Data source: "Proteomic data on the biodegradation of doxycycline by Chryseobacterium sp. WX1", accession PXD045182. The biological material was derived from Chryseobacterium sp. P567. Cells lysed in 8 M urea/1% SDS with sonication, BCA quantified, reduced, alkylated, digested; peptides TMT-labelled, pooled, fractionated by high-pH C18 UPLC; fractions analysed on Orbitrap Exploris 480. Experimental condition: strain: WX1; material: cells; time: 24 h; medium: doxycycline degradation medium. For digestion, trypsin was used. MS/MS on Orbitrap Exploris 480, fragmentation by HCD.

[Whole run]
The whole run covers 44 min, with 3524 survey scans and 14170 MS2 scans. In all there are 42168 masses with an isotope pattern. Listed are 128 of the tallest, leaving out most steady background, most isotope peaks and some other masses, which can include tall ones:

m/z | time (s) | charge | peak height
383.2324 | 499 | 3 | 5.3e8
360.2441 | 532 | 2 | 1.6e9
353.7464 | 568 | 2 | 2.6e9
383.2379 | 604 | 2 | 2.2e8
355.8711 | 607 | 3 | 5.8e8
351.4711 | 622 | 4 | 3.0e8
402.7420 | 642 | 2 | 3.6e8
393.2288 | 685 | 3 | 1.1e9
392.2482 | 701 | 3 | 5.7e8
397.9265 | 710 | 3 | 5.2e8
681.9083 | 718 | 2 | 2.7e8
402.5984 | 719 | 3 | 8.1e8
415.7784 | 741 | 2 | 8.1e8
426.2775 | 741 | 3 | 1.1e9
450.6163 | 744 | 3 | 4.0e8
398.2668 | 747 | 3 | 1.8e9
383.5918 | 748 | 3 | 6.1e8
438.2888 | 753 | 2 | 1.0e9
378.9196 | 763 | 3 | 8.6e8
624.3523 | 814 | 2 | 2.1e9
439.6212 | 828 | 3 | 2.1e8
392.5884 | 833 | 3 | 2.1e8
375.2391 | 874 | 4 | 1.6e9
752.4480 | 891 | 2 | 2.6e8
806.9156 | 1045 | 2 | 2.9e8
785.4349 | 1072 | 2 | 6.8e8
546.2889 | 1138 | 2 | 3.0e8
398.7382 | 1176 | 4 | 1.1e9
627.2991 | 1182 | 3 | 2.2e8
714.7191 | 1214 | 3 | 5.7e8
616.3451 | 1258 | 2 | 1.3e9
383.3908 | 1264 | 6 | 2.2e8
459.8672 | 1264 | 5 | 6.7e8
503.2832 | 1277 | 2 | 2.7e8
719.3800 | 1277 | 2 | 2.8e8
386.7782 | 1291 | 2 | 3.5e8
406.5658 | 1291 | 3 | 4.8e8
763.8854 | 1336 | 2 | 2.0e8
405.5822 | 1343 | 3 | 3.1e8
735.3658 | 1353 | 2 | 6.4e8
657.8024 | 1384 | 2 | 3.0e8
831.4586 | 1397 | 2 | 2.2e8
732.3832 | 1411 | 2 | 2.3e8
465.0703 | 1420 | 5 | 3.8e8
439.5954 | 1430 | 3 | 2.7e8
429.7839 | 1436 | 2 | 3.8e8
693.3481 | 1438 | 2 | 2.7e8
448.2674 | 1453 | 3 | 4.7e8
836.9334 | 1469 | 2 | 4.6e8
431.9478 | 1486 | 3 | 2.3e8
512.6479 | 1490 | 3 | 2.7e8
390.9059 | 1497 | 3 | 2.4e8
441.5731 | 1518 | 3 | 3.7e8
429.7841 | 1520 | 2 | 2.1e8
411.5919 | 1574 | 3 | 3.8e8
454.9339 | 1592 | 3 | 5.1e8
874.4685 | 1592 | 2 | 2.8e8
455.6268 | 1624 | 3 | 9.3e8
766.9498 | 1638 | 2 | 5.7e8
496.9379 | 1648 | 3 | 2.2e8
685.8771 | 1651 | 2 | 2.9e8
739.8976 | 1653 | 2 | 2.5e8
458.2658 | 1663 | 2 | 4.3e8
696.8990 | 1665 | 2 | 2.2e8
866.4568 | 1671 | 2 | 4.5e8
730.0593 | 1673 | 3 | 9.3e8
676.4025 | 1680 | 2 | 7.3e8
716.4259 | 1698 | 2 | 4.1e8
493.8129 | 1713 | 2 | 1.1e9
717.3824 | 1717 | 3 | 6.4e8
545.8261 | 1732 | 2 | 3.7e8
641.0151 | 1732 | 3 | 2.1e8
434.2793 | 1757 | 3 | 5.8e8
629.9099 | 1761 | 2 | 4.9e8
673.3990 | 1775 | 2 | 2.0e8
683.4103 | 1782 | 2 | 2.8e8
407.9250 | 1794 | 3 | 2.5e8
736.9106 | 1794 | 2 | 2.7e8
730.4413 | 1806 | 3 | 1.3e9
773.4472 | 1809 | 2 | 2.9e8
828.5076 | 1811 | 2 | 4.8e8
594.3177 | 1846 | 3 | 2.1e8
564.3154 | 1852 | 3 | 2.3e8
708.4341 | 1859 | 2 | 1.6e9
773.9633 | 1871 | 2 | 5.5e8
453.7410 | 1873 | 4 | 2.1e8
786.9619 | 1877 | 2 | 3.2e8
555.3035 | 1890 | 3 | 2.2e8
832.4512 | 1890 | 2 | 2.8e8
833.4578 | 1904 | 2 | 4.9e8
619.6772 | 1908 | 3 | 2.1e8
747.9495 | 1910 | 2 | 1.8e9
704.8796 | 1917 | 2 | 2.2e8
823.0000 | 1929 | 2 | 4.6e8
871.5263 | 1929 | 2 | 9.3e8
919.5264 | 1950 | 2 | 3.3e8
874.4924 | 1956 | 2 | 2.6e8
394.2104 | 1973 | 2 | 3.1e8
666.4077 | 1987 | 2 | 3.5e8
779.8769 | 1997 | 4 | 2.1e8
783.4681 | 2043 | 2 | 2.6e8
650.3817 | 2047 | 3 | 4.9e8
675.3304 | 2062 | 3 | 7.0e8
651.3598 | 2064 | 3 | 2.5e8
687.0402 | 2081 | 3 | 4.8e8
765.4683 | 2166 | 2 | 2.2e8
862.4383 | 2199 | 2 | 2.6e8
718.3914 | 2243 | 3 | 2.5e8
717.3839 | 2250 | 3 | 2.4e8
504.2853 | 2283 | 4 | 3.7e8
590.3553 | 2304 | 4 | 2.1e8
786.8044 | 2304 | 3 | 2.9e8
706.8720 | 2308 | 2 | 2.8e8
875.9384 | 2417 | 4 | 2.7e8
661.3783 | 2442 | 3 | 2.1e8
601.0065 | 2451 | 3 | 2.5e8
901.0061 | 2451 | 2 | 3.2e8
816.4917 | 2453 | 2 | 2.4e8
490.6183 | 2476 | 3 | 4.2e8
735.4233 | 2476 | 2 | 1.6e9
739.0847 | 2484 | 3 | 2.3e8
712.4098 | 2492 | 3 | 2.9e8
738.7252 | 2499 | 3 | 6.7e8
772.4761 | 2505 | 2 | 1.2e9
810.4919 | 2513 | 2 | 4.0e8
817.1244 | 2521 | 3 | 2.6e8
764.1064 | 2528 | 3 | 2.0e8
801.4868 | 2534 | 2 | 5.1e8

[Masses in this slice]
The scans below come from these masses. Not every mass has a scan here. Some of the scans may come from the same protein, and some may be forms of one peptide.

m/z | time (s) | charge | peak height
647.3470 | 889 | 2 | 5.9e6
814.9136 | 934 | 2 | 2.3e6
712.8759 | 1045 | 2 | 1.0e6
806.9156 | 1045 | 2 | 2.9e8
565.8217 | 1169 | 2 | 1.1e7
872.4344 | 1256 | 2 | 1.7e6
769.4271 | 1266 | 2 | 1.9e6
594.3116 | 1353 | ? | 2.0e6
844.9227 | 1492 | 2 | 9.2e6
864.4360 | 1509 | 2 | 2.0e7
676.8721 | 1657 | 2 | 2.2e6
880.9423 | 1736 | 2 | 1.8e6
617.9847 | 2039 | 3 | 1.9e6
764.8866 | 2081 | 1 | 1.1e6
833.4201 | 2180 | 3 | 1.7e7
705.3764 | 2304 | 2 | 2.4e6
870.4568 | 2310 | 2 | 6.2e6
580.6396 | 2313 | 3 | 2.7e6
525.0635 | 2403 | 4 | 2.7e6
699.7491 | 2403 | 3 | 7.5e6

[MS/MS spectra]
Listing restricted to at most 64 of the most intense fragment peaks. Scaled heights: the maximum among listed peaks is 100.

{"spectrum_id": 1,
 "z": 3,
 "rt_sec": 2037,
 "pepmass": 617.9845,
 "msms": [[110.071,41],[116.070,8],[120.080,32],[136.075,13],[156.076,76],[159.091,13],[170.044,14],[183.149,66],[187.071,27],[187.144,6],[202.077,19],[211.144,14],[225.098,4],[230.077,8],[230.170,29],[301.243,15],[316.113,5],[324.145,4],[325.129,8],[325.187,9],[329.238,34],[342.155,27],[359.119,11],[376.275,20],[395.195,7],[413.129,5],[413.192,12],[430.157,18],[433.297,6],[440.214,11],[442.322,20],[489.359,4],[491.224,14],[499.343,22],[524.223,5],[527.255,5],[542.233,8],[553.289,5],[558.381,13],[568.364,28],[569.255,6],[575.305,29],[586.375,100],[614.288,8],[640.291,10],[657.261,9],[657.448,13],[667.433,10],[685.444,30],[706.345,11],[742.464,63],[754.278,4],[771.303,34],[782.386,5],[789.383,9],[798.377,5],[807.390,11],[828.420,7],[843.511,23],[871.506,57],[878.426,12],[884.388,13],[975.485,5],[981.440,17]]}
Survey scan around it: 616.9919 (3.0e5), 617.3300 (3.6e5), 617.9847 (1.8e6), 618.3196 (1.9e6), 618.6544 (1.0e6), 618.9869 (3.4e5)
Explained peaks: 156.08 y(1) +H; 342.16 y(2) +W; 413.19 y(3) +A; 542.23 y(4) +E; 657.26 y(5) +D; 771.30 y(6) +N; 884.39 y(7) +I; 981.44 y(8) +P; 491.22 y(8)++; 329.24 b(1) +(+229.16)-V; 442.32 b(2) +I; 499.34 b(3) +G; 586.38 b(4) +S; 685.44 b(5) +V; 742.46 b(6) +G; 871.51 b(7) +E; 324.15 y(2)-H2O; 524.22 y(4)-H2O; 754.28 y(6)-NH3; 568.36 b(4)-H2O; 667.43 b(5)-H2O; 301.24 a(1); 558.38 a(4); 657.45 a(5); 843.51 a(7); 183.15 int PI-CO; 187.07 int GE; 211.14 int PI; 230.08 int ND; 316.11 int DEA; 325.19 int PIN; 359.12 int NDE; 430.16 int NDEA; 440.21 int PIND; 569.26 int PINDE; 640.29 int PINDEA; 110.07 imm(H); 159.09 imm(W); 230.17 whole tag
Likeliest peptide: (+229.16)-VIGSVGEPINDEAWH (99%)
From: Acetate--CoA ligase (acs, A0A411DN85, Chryseobacterium indologenes)

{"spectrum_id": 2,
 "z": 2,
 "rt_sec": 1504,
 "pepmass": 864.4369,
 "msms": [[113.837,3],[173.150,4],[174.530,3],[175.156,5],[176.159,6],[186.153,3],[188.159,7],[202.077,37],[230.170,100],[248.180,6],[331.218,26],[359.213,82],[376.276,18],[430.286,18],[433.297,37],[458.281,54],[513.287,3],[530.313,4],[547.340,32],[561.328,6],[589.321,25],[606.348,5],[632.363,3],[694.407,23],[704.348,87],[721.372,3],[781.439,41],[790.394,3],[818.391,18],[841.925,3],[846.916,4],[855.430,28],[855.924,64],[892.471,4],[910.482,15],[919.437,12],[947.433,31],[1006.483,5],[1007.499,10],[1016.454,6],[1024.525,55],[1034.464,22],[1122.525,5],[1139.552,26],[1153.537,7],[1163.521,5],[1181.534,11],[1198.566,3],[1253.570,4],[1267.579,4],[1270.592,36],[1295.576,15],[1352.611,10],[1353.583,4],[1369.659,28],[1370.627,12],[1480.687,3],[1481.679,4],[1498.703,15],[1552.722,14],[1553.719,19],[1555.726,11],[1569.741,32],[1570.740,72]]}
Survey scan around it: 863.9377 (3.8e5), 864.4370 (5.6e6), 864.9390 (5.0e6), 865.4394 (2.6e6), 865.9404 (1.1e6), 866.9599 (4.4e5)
Explained peaks: 376.28 y(1) +K(+229.16); 433.30 y(2) +G; 547.34 y(3) +N; 694.41 y(4) +F; 781.44 y(5) +S; 910.48 y(6) +E; 1024.53 y(7) +N; 1139.55 y(8) +D; 1270.59 y(9) +M; 1369.66 y(10) +V; 359.21 b(1) +(+229.16)-E; 458.28 b(2) +V; 589.32 b(3) +M; 704.35 b(4) +D; 818.39 b(5) +N; 947.43 b(6) +E; 1034.46 b(7) +S; 1181.53 b(8) +F; 1295.58 b(9) +N; 530.31 y(3)-NH3; 892.47 y(6)-H2O; 1007.50 y(7)-NH3; 1122.53 y(8)-NH3; 1253.57 y(9)-NH3; 1016.45 b(7)-H2O; 1163.52 b(8)-H2O; 331.22 a(1); 430.29 a(2); 561.33 a(3); 790.39 a(5); 919.44 a(6); 1153.54 a(8); 1267.58 a(9); 855.43 p-H2O++; 855.92 p-NH3++; 230.17 whole tag
Likeliest peptide: (+229.16)-EVMDNESFNGK(+229.16) (99%)
From: YicC family protein (EU348_06065, A0A411DK90, Chryseobacterium indologenes)

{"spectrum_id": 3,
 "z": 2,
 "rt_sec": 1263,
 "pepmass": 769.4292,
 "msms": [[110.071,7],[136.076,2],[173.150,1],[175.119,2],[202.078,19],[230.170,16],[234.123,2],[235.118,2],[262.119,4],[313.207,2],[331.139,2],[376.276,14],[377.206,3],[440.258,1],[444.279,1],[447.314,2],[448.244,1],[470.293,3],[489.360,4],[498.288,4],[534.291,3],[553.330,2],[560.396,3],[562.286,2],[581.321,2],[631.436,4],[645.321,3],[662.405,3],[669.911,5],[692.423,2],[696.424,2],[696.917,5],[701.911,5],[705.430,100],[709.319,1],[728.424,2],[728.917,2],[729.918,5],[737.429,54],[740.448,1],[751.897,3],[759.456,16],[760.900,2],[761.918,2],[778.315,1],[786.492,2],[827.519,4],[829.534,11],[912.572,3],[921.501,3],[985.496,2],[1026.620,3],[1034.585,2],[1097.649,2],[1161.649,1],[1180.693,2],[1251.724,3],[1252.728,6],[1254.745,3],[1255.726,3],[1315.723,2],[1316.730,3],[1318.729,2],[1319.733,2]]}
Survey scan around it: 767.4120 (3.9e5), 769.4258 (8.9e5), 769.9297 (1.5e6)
Explained peaks: 376.28 y(1) +K(+229.16); 489.36 y(2) +I; 560.40 y(3) +A; 631.44 y(4) +A; 829.53 y(6) +PT; 1161.65 y(9) +ANM(+15.99); 377.21 b(1) +(+229.16)-M(+15.99); 448.24 b(2) +A; 562.29 b(3) +N; 709.32 b(4) +M(+15.99); 912.57 y(7)-CH4SO; 1026.62 y(8)-CH4SO; 1097.65 y(9)-CH4SO; 498.29 b(3)-CH4SO; 645.32 b(4)-CH4SO; 985.50 b(8)-CH4SO; 534.29 a(3); 737.43 p-CH4SO++; 230.17 whole tag
Likeliest peptide: (+229.16)-M(+15.99)ANM(+15.99)PTAAIK(+229.16) (90%)
From: Enoyl-CoA hydratase (EU348_20050, A0A411DSP0, Chryseobacterium indologenes)

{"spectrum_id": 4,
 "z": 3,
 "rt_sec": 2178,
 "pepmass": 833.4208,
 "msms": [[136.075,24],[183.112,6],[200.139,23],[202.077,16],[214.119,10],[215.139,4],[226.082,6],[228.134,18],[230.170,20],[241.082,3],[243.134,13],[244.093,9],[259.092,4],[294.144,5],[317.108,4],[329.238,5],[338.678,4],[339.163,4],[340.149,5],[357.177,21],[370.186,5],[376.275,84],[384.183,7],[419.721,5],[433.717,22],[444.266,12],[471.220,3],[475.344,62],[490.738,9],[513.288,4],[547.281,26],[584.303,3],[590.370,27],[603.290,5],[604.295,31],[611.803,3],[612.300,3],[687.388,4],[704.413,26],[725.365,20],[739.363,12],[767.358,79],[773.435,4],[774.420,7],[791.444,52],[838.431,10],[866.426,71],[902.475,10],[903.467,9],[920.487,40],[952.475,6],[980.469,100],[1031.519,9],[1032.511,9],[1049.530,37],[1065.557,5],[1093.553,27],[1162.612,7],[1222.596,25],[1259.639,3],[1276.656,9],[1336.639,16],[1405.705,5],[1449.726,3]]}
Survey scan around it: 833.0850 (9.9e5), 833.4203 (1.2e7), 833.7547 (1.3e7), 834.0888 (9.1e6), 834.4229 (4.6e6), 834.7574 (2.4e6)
Explained peaks: 376.28 y(1) +K(+229.16); 475.34 y(2) +V; 590.37 y(3) +D; 704.41 y(4) +N; 791.44 y(5) +S; 920.49 y(6) +E; 1049.53 y(7) +E; 1162.61 y(8) +L; 1276.66 y(9) +N; 1405.71 y(10) +E; 329.24 b(1) +(+229.16)-V; 444.27 b(2) +D; 604.30 b(3) +C(+57.02); 767.36 b(4) +Y; 866.43 b(5) +V; 980.47 b(6) +N; 1093.55 b(7) +I; 1222.60 b(8) +E; 1336.64 b(9) +N; 1449.73 b(10) +L; 687.39 y(4)-NH3; 773.44 y(5)-H2O; 774.42 y(5)-NH3; 902.48 y(6)-H2O; 903.47 y(6)-NH3; 1031.52 y(7)-H2O; 1032.51 y(7)-NH3; 1259.64 y(9)-NH3; 739.36 a(4); 838.43 a(5); 952.48 a(6); 1065.56 a(7); 200.14 int NI-CO; 214.12 int VN; 215.14 int IE-CO; 226.08 int EN-H2O; 228.13 int NI; 241.08 int EE-H2O; 243.13 int IE; 244.09 int EN; 259.09 int EE; 317.11 int SND; 339.16 int NIE-H2O; 357.18 int NIE; 471.22 int NIEN; 136.08 imm(Y); 230.17 whole tag
Likeliest peptide: (+229.16)-VDC(+57.02)YVNIENLEESNDVK(+229.16) (60%); alternatively (+229.16)-VDC(+57.02)YVNLENLEESNDVK(+229.16) (40%)
Mass alone cannot separate the I and L versions.
From: YicC family protein (EU348_06065, A0A411DK90, Chryseobacterium indologenes)

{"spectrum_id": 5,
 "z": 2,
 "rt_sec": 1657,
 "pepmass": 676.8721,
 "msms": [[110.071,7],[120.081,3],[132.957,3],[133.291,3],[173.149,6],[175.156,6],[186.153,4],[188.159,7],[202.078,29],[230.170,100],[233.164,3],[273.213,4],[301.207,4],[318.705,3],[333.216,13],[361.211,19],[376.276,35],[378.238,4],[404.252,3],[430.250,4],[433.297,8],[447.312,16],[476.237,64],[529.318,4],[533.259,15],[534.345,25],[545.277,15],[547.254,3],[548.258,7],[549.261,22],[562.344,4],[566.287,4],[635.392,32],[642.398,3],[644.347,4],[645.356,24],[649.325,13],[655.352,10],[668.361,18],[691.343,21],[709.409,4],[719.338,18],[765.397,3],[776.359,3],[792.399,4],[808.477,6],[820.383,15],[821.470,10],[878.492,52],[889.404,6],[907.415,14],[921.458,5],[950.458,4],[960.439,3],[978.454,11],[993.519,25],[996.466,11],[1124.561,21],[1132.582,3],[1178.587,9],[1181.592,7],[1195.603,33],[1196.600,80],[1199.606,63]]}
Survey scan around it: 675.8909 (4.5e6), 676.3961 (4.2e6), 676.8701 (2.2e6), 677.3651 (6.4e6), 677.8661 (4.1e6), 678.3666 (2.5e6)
Explained peaks: 376.28 y(1) +K(+229.16); 447.31 y(2) +A; 534.35 y(3) +S; 635.39 y(4) +T; 821.47 y(5) +W; 878.49 y(6) +G; 361.21 b(1) +(+229.16)-M; 889.40 b(6)-NH3; 960.44 b(7)-NH3; 333.22 a(1); 668.36 p-NH3++; 230.17 whole tag
Likeliest peptide: (+229.16)-MNGWTSAK(+229.16) (90%)
From: Aconitate hydratase A (EU348_13135, A0A411DNX2, Chryseobacterium indologenes)

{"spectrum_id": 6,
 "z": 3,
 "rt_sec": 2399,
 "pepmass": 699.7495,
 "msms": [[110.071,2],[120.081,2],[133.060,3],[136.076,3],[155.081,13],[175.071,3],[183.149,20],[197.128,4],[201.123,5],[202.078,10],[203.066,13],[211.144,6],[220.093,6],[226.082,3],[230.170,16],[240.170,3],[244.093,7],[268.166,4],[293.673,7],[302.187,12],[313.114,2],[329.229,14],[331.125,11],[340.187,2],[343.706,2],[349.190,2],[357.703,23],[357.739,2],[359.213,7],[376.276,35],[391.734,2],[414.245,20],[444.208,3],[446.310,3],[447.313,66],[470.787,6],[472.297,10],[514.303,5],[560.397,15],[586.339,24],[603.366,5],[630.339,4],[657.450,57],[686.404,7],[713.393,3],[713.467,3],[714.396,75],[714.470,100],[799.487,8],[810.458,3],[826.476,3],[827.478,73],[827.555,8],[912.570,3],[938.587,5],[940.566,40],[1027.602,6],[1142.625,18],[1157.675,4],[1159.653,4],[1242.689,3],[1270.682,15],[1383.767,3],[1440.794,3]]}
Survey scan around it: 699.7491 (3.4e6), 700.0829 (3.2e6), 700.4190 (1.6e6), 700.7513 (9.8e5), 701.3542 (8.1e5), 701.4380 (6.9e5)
Explained peaks: 376.28 y(1) +K(+229.16); 447.31 y(2) +A; 560.40 y(3) +I; 657.45 y(4) +P; 329.23 y(4)++; 714.47 y(5) +G; 357.74 y(5)++; 827.56 y(6) +I; 1157.68 y(9) +SDQ; 359.21 b(1) +(+229.16)-E; 472.30 b(2) +I; 586.34 b(3) +N; 714.40 b(4) +Q; 827.48 b(5) +L; 940.57 b(6) +I; 1027.60 b(7) +S; 1142.63 b(8) +D; 1270.68 b(9) +Q; 1383.77 b(10) +I; 1440.79 b(11) +G; 938.59 y(7)-NH3; 810.46 b(5)-NH3; 686.40 a(4); 799.49 a(5); 912.57 a(6); 1242.69 a(9); 155.08 int GP; 175.07 int SD-CO; 183.15 int PI-CO; 201.12 int IS; 203.07 int SD; 211.14 int PI; 244.09 int DQ; 268.17 int IGP; 313.11 int SDQ-H2O; 331.13 int SDQ; 444.21 int ISDQ; 230.17 whole tag
Likeliest peptide: (+229.16)-EINQLISDQIGPIAK(+229.16) (99%)
From: Acetate--CoA ligase (acs, A0A411DN85, Chryseobacterium indologenes)

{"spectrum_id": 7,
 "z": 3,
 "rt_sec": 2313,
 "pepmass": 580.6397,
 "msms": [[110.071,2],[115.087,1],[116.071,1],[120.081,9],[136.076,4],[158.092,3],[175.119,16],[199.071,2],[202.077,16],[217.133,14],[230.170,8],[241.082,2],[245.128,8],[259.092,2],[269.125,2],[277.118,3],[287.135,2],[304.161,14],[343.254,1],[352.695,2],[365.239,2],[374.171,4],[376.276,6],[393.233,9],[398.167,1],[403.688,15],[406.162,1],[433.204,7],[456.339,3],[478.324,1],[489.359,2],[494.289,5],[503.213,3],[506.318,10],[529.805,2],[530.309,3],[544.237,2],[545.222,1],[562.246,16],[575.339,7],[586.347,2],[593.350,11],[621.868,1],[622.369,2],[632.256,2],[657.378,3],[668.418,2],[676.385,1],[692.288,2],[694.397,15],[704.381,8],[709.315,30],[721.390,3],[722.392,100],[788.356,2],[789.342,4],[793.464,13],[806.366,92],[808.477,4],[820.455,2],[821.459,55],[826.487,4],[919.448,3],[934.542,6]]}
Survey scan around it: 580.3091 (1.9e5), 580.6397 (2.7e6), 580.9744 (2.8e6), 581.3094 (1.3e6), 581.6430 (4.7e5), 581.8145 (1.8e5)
Explained peaks: 175.12 y(1) +R; 304.16 y(2) +E; 433.20 y(3) +E; 562.25 y(4) +E; 709.32 y(5) +F; 806.37 y(6) +P; 403.69 y(6)++; 919.45 y(7) +I; 393.23 b(1) +(+229.16)-Y; 506.32 b(2) +L; 593.35 b(3) +S; 722.39 b(4) +E; 821.46 b(5) +V; 934.54 b(6) +I; 158.09 y(1)-NH3; 287.14 y(2)-NH3; 544.24 y(4)-H2O; 545.22 y(4)-NH3; 692.29 y(5)-NH3; 788.36 y(6)-H2O; 789.34 y(6)-NH3; 575.34 b(3)-H2O; 704.38 b(4)-H2O; 365.24 a(1); 478.32 a(2); 694.40 a(4); 793.46 a(5); 217.13 int PF-CO; 241.08 int EE-H2O; 245.13 int PF; 259.09 int EE; 277.12 int FE; 374.17 int PFE; 406.16 int FEE; 503.21 int PFEE; 632.26 int PFEEE; 120.08 imm(F); 136.08 imm(Y); 230.17 whole tag
Likeliest peptide: (+229.16)-YLSEVIPFEEER (99%)
From: YicC family protein (EU348_06065, A0A411DK90, Chryseobacterium indologenes)

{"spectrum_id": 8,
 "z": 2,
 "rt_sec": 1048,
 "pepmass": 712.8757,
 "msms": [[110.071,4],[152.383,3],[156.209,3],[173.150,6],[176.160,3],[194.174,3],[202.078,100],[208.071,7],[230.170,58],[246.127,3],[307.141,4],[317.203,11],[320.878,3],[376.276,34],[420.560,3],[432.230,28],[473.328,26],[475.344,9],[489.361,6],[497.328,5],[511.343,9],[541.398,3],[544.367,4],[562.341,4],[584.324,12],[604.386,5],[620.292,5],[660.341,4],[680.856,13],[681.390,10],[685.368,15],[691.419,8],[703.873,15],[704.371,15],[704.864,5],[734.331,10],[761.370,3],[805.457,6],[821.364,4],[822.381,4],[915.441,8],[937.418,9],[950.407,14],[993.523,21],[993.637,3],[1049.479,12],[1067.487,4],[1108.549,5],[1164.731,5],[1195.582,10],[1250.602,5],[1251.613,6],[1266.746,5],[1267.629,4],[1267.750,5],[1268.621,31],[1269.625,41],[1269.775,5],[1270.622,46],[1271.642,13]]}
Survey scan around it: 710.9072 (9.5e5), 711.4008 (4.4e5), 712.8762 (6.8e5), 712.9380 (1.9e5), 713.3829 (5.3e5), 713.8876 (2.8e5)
Explained peaks: 376.28 y(1) +K(+229.16); 475.34 y(2) +V; 604.39 y(3) +E; 691.42 y(4) +S; 805.46 y(5) +N; 993.52 y(7) +GM; 1108.55 y(8) +D; 317.20 b(1) +(+229.16)-S; 432.23 b(2) +D; 620.29 b(4) +GM; 734.33 b(5) +N; 821.36 b(6) +S; 950.41 b(7) +E; 1049.48 b(8) +V; 703.87 p-H2O++; 704.37 p-NH3++; 230.17 whole tag
Likeliest peptide: (+229.16)-SDGMNSEVK(+229.16) (99%)
From: Uncharacterized protein (EU348_09640, A0A411DM40, Chryseobacterium indologenes)

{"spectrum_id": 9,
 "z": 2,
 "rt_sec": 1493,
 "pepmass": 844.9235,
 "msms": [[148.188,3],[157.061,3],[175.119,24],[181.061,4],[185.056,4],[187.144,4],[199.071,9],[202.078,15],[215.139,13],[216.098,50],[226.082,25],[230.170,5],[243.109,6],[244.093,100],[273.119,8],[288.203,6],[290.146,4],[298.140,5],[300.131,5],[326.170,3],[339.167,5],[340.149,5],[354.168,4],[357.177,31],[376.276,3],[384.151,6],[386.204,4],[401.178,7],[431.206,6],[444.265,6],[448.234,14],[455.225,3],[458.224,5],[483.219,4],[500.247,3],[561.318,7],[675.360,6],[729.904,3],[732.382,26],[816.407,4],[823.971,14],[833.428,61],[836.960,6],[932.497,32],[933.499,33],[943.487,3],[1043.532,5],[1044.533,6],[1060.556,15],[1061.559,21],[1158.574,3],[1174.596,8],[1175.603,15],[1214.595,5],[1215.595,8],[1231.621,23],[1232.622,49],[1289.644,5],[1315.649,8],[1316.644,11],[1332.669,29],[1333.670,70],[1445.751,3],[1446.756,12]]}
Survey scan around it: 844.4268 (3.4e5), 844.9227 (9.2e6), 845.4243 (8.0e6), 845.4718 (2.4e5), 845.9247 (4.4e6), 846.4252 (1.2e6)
Explained peaks: 175.12 y(1) +R; 288.20 y(2) +I; 448.23 y(3) +C(+57.02); 561.32 y(4) +L; 675.36 y(5) +N; 732.38 y(6) +G; 833.43 y(7) +T; 932.50 y(8) +V; 1060.56 y(9) +Q; 1174.60 y(10) +N; 1231.62 y(11) +G; 1332.67 y(12) +T; 1445.75 y(13) +I; 244.09 b(2) +NE; 357.18 b(3) +I; 458.22 b(4) +T; 431.21 y(3)-NH3; 816.41 y(7)-NH3; 1043.53 y(9)-NH3; 1214.60 y(11)-NH3; 1315.65 y(12)-NH3; 226.08 b(2)-H2O; 339.17 b(3)-H2O; 340.15 b(3)-NH3; 216.10 a(2); 187.14 int IT-CO; 215.14 int IT; 243.11 int NQ; 273.12 int TGN; 300.13 int GNQ; 386.20 int ITGN; 401.18 int TGNQ; 933.50 y(8) isotope; 1044.53 y(9)-NH3 isotope; 1316.64 y(12)-NH3 isotope
Likeliest peptide: NEITGNQVTGNLC(+57.02)IR (99%)
From: Acetate--CoA ligase (acs, A0A411DN85, Chryseobacterium indologenes)

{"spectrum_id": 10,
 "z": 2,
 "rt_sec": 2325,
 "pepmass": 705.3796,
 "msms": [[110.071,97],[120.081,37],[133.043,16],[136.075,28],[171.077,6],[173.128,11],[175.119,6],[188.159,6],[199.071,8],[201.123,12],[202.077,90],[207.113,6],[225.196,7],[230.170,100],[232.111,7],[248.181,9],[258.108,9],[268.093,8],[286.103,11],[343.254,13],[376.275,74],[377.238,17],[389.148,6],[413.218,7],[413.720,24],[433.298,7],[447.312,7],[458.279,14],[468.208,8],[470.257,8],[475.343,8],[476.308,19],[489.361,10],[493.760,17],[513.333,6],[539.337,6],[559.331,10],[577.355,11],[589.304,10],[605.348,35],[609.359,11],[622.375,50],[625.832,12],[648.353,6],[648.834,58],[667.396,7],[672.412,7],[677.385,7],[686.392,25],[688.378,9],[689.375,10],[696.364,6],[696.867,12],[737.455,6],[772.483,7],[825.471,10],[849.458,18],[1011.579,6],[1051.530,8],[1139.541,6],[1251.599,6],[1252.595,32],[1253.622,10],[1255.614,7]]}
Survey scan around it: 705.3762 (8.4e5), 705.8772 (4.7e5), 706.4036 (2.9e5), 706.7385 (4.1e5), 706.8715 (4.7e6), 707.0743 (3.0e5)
Explained peaks: no assignments
Likeliest peptide: no peptide assigned

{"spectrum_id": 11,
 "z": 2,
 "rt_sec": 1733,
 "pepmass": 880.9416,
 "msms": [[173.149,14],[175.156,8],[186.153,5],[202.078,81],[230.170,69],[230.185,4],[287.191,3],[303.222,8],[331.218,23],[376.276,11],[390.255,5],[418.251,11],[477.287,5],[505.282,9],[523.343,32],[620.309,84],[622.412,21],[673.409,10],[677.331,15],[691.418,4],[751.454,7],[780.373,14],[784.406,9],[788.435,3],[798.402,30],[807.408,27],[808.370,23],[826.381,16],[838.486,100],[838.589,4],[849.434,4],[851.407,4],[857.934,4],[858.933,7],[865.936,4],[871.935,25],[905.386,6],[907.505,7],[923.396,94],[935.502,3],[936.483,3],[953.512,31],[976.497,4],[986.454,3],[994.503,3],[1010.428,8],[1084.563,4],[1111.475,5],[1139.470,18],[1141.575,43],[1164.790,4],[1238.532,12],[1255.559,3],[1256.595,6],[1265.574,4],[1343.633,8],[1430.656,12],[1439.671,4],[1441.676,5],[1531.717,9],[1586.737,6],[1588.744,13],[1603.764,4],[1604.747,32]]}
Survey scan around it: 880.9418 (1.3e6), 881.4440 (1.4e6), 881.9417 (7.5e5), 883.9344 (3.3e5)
Explained peaks: 523.34 y(2) +K(+229.16)F; 622.41 y(3) +V; 751.45 y(4) +E; 838.49 y(5) +S; 953.51 y(6) +N(+0.98); 1141.58 y(8) +GM; 1256.60 y(9) +D; 1343.63 y(10) +S; 1430.66 y(11) +S; 331.22 b(1) +(+229.16)-T; 418.25 b(2) +S; 505.28 b(3) +S; 620.31 b(4) +D; 677.33 b(5) +G; 808.37 b(6) +M; 923.40 b(7) +N(+0.98); 1010.43 b(8) +S; 1139.47 b(9) +E; 1238.53 b(10) +V; 798.40 b(11)++ +K(+229.16); 935.50 y(6)-H2O; 936.48 y(6)-NH3; 905.39 b(7)-H2O; 303.22 a(1); 390.26 a(2); 477.29 a(3); 780.37 a(6); 1111.48 a(9); 871.94 p-H2O++; 673.41 int SEVK(+229.16); 230.17 whole tag
Likeliest peptide: (+229.16)-TSSDGMN(+0.98)SEVK(+229.16)F (99%)
From: Uncharacterized protein (EU348_09640, A0A411DM40, Chryseobacterium indologenes)

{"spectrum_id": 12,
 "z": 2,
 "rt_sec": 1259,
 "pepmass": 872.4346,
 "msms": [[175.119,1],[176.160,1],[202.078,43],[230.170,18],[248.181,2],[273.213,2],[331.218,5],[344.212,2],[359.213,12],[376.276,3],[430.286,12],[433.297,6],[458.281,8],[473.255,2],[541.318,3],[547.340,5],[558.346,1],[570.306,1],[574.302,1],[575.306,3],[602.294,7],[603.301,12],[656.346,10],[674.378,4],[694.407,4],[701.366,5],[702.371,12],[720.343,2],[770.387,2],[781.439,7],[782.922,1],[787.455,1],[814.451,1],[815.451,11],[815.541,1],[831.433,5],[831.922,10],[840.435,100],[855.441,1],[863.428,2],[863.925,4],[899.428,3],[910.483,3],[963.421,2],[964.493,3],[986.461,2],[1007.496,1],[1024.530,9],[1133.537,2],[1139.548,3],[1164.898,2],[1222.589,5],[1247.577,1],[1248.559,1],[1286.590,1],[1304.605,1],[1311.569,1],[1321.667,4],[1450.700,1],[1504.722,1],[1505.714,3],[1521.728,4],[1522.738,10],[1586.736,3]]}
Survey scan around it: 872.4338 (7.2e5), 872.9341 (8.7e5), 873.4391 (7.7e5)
Against scan 2, the neutral mass is about 16.00 Da heavier. Shared peaks include that scan's y(1), y(2), y(3), y(4), y(5), y(6), y(7) and y(8). Moved by the same mass: that scan's b(4) to 720.34, b(6) to 963.42, b(9) to 1311.57, y(9) to 1286.59.
Explained peaks: 376.28 y(1) +K(+229.16); 433.30 y(2) +G; 547.34 y(3) +N; 694.41 y(4) +F; 781.44 y(5) +S; 910.48 y(6) +E; 1024.53 y(7) +N; 1139.55 y(8) +D; 1286.59 y(9) +M(+15.99); 359.21 b(1) +(+229.16)-E; 458.28 b(2) +V; 720.34 b(4) +M(+15.99)D; 963.42 b(6) +NE; 1311.57 b(9) +SFN; 1007.50 y(7)-NH3; 1222.59 y(9)-CH4SO; 1321.67 y(10)-CH4SO; 541.32 b(3)-CH4SO; 656.35 b(4)-CH4SO; 770.39 b(5)-CH4SO; 899.43 b(6)-CH4SO; 986.46 b(7)-CH4SO; 1133.54 b(8)-CH4SO; 1247.58 b(9)-CH4SO; 331.22 a(1); 430.29 a(2); 840.44 p-CH4SO++; 863.43 p-H2O++; 863.93 p-NH3++; 230.17 whole tag
Likeliest peptide: (+229.16)-EVM(+15.99)DNESFNGK(+229.16) (99%)
From: YicC family protein (EU348_06065, A0A411DK90, Chryseobacterium indologenes)

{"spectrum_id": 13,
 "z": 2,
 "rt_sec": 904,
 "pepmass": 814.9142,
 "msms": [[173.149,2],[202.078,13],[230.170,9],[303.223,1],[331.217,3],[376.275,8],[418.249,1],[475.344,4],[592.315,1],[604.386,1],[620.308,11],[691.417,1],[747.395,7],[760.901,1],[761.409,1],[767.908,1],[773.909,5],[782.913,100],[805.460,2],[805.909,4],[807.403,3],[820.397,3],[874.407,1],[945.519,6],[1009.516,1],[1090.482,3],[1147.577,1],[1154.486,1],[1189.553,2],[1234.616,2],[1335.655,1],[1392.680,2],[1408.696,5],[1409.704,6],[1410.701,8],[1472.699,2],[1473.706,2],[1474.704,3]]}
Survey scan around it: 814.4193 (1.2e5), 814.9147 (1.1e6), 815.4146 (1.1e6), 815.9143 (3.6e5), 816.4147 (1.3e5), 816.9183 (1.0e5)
Compared with scan 8, this peptide measures about 204.08 Da heavier. Shared peaks include that scan's y(1), y(2), y(3), y(4) and y(5). Moved by the same mass: scan 8's b(7) to 1154.49 (b(9) here).
Explained peaks: 376.28 y(1) +K(+229.16); 475.34 y(2) +V; 604.39 y(3) +E; 691.42 y(4) +S; 805.46 y(5) +N; 1009.52 y(7) +GM(+15.99); 331.22 b(1) +(+229.16)-T; 418.25 b(2) +S; 620.31 b(4) +SD; 1154.49 b(9); 945.52 y(7)-CH4SO; 1147.58 y(9)-CH4SO; 1234.62 y(10)-CH4SO; 874.41 b(7)-CH4SO; 1090.48 b(9)-CH4SO; 1189.55 b(10)-CH4SO; 303.22 a(1); 592.32 a(4); 782.91 p-CH4SO++; 805.91 p-H2O++; 230.17 whole tag
Likeliest peptide: (+229.16)-TSSDGM(+15.99)NSEVK(+229.16) (99%)
From: Uncharacterized protein (EU348_09640, A0A411DM40, Chryseobacterium indologenes)

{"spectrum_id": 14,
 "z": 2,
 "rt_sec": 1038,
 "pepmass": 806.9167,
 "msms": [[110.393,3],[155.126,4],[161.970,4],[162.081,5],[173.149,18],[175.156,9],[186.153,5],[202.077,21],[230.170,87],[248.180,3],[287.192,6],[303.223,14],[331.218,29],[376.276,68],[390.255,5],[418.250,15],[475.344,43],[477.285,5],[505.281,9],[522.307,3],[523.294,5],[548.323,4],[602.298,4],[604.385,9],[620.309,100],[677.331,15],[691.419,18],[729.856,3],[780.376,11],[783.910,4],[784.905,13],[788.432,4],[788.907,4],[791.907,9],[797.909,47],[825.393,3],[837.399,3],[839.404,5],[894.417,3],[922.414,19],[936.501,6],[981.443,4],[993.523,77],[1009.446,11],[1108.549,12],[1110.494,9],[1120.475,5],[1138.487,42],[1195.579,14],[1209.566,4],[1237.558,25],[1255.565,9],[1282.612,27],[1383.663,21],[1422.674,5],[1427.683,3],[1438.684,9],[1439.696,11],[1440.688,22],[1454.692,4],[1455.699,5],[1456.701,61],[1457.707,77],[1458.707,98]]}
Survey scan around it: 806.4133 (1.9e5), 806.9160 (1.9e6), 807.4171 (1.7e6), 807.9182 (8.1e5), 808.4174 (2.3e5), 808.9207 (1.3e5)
Against scan 13, the neutral mass is about 16.00 Da lighter. Recurring here: that scan's b(1), b(2), b(4), y(1), y(2), y(3) and y(4). Shifted by that mass: scan 13's b(9) to 1138.49, y(7) to 993.52.
Explained peaks: 376.28 y(1) +K(+229.16); 475.34 y(2) +V; 604.39 y(3) +E; 691.42 y(4) +S; 936.50 y(6) +MN; 993.52 y(7) +G; 1108.55 y(8) +D; 1195.58 y(9) +S; 1282.61 y(10) +S; 331.22 b(1) +(+229.16)-T; 418.25 b(2) +S; 505.28 b(3) +S; 620.31 b(4) +D; 677.33 b(5) +G; 922.41 b(7) +MN; 1009.45 b(8) +S; 1138.49 b(9) +E; 1237.56 b(10) +V; 788.43 y(5)-NH3; 602.30 b(4)-H2O; 1120.48 b(9)-H2O; 303.22 a(1); 390.26 a(2); 477.29 a(3); 894.42 a(7); 1110.49 a(9); 1209.57 a(10); 797.91 p-H2O++; 230.17 whole tag
Likeliest peptide: (+229.16)-TSSDGMNSEVK(+229.16) (99%)
From: Uncharacterized protein (EU348_09640, A0A411DM40, Chryseobacterium indologenes)

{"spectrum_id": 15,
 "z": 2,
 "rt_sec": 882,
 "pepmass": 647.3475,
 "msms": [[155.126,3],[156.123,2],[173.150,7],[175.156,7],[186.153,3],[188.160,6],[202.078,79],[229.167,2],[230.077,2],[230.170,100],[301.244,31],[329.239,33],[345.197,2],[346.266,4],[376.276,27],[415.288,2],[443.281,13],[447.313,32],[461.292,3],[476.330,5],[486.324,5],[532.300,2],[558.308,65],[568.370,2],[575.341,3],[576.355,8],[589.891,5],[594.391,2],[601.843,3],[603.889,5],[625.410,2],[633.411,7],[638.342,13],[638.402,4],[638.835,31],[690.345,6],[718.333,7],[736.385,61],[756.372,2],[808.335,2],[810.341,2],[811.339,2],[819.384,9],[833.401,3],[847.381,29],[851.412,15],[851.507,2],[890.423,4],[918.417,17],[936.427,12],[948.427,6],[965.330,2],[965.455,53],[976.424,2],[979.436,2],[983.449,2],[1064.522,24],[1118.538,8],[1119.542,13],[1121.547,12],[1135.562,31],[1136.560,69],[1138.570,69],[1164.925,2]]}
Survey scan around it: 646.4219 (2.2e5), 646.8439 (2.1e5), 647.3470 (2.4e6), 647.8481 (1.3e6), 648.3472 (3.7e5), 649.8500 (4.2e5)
Explained peaks: 376.28 y(1) +K(+229.16); 447.31 y(2) +A; 576.36 y(3) +E; 736.39 y(4) +C(+57.02); 851.41 y(5) +D; 965.46 y(6) +N; 329.24 b(1) +(+229.16)-V; 443.28 b(2) +N; 558.31 b(3) +D; 718.33 b(4) +C(+57.02); 847.38 b(5) +E; 918.42 b(6) +A; 833.40 y(5)-H2O; 948.43 y(6)-NH3; 301.24 a(1); 415.29 a(2); 690.35 a(4); 819.38 a(5); 890.42 a(6); 638.34 p-H2O++; 638.84 p-NH3++; 230.08 int ND; 230.17 whole tag
Likeliest peptide: (+229.16)-VNDC(+57.02)EAK(+229.16) (99%)
From: Acetate--CoA ligase (acs, A0A411DN85, Chryseobacterium indologenes)

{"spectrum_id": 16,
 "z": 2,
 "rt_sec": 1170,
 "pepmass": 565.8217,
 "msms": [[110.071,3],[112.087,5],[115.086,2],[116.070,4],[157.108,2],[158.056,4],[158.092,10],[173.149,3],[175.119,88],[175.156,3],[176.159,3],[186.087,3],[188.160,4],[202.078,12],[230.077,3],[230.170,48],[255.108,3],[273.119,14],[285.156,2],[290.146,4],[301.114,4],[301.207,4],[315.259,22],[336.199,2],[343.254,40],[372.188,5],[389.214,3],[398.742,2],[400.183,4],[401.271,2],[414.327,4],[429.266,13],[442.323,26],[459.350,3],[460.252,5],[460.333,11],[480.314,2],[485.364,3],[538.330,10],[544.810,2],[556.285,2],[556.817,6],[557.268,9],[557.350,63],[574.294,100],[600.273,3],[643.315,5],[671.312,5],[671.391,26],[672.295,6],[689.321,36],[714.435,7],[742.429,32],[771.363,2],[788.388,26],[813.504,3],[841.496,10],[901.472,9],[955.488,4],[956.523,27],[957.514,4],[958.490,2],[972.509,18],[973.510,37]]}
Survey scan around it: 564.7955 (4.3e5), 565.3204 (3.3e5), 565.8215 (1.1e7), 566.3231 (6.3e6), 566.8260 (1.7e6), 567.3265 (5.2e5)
Explained peaks: 175.12 y(1) +R; 290.15 y(2) +D; 389.21 y(3) +V; 460.25 y(4) +A; 574.29 y(5) +N; 689.32 y(6) +N(+0.98); 788.39 y(7) +V; 343.25 b(1) +(+229.16)-I; 442.32 b(2) +V; 557.35 b(3) +N(+0.98); 671.39 b(4) +N; 742.43 b(5) +A; 841.50 b(6) +V; 956.52 b(7) +D; 157.11 y(1)-H2O; 158.09 y(1)-NH3; 273.12 y(2)-NH3; 372.19 y(3)-NH3; 556.29 y(5)-H2O; 557.27 y(5)-NH3; 671.31 y(6)-H2O; 672.30 y(6)-NH3; 771.36 y(7)-NH3; 315.26 a(1); 414.33 a(2); 714.44 a(5); 813.50 a(6); 556.82 p-H2O++; 186.09 int NA; 230.08 int N(+0.98)N; 285.16 int NAV; 301.11 int N(+0.98)NA; 400.18 int VN(+0.98)NA; 112.09 imm(R-NH3); 230.17 whole tag
Likeliest peptide: (+229.16)-IVN(+0.98)NAVDR (99%)
From: YicC family protein (EU348_06065, A0A411DK90, Chryseobacterium indologenes)

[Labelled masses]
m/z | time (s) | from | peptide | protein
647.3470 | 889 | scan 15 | (+229.16)-VNDC(+57.02)EAK(+229.16) | acs
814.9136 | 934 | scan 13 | (+229.16)-TSSDGM(+15.99)NSEVK(+229.16) | Uncharacterized protein (A0A411DM40)
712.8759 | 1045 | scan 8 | (+229.16)-SDGMNSEVK(+229.16) | Uncharacterized protein (A0A411DM40)
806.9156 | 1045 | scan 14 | (+229.16)-TSSDGMNSEVK(+229.16) | Uncharacterized protein (A0A411DM40)
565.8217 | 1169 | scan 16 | (+229.16)-IVN(+0.98)NAVDR | YicC family protein (A0A411DK90)
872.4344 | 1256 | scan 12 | (+229.16)-EVM(+15.99)DNESFNGK(+229.16) | YicC family protein (A0A411DK90)
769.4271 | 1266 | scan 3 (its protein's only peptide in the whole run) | (+229.16)-M(+15.99)ANM(+15.99)PTAAIK(+229.16) | Enoyl-CoA hydratase (A0A411DSP0) (rests on one peptide)
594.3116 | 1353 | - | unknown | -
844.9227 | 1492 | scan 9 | NEITGNQVTGNLC(+57.02)IR | acs
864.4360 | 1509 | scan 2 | (+229.16)-EVMDNESFNGK(+229.16) | YicC family protein (A0A411DK90)
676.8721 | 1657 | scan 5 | (+229.16)-MNGWTSAK(+229.16) | Aconitate hydratase A (A0A411DNX2)
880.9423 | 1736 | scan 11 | (+229.16)-TSSDGMN(+0.98)SEVK(+229.16)F | Uncharacterized protein (A0A411DM40)
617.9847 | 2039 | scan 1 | (+229.16)-VIGSVGEPINDEAWH | acs
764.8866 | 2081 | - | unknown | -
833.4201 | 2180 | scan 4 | (+229.16)-VDC(+57.02)YVNIENLEESNDVK(+229.16) (I or L uncertain) | YicC family protein (A0A411DK90)
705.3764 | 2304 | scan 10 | unknown | -
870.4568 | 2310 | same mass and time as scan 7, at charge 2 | (+229.16)-YLSEVIPFEEER | YicC family protein (A0A411DK90)
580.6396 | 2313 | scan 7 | (+229.16)-YLSEVIPFEEER | YicC family protein (A0A411DK90)
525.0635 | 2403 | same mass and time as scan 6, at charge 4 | (+229.16)-EINQLISDQIGPIAK(+229.16) | acs
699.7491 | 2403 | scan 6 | (+229.16)-EINQLISDQIGPIAK(+229.16) | acs

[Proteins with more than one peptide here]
- Scans 1, 6, 9 and 15: 4 peptides of Acetate--CoA ligase (acs, A0A411DN85, Chryseobacterium indologenes). These scans cover residues 163-169, 368-382, 440-454 and 567-581 of its 635 residues.
- Scans 2, 4, 7, 12 and 16: 4 peptides of YicC family protein (EU348_06065, A0A411DK90, Chryseobacterium indologenes). These scans cover residues 62-78, 132-139, 165-176 and 228-238 of its 285 residues.
- Scans 8, 11, 13 and 14: 3 peptides of Uncharacterized protein (EU348_09640, A0A411DM40, Chryseobacterium indologenes). These scans cover residues 110-121 of its 121 residues.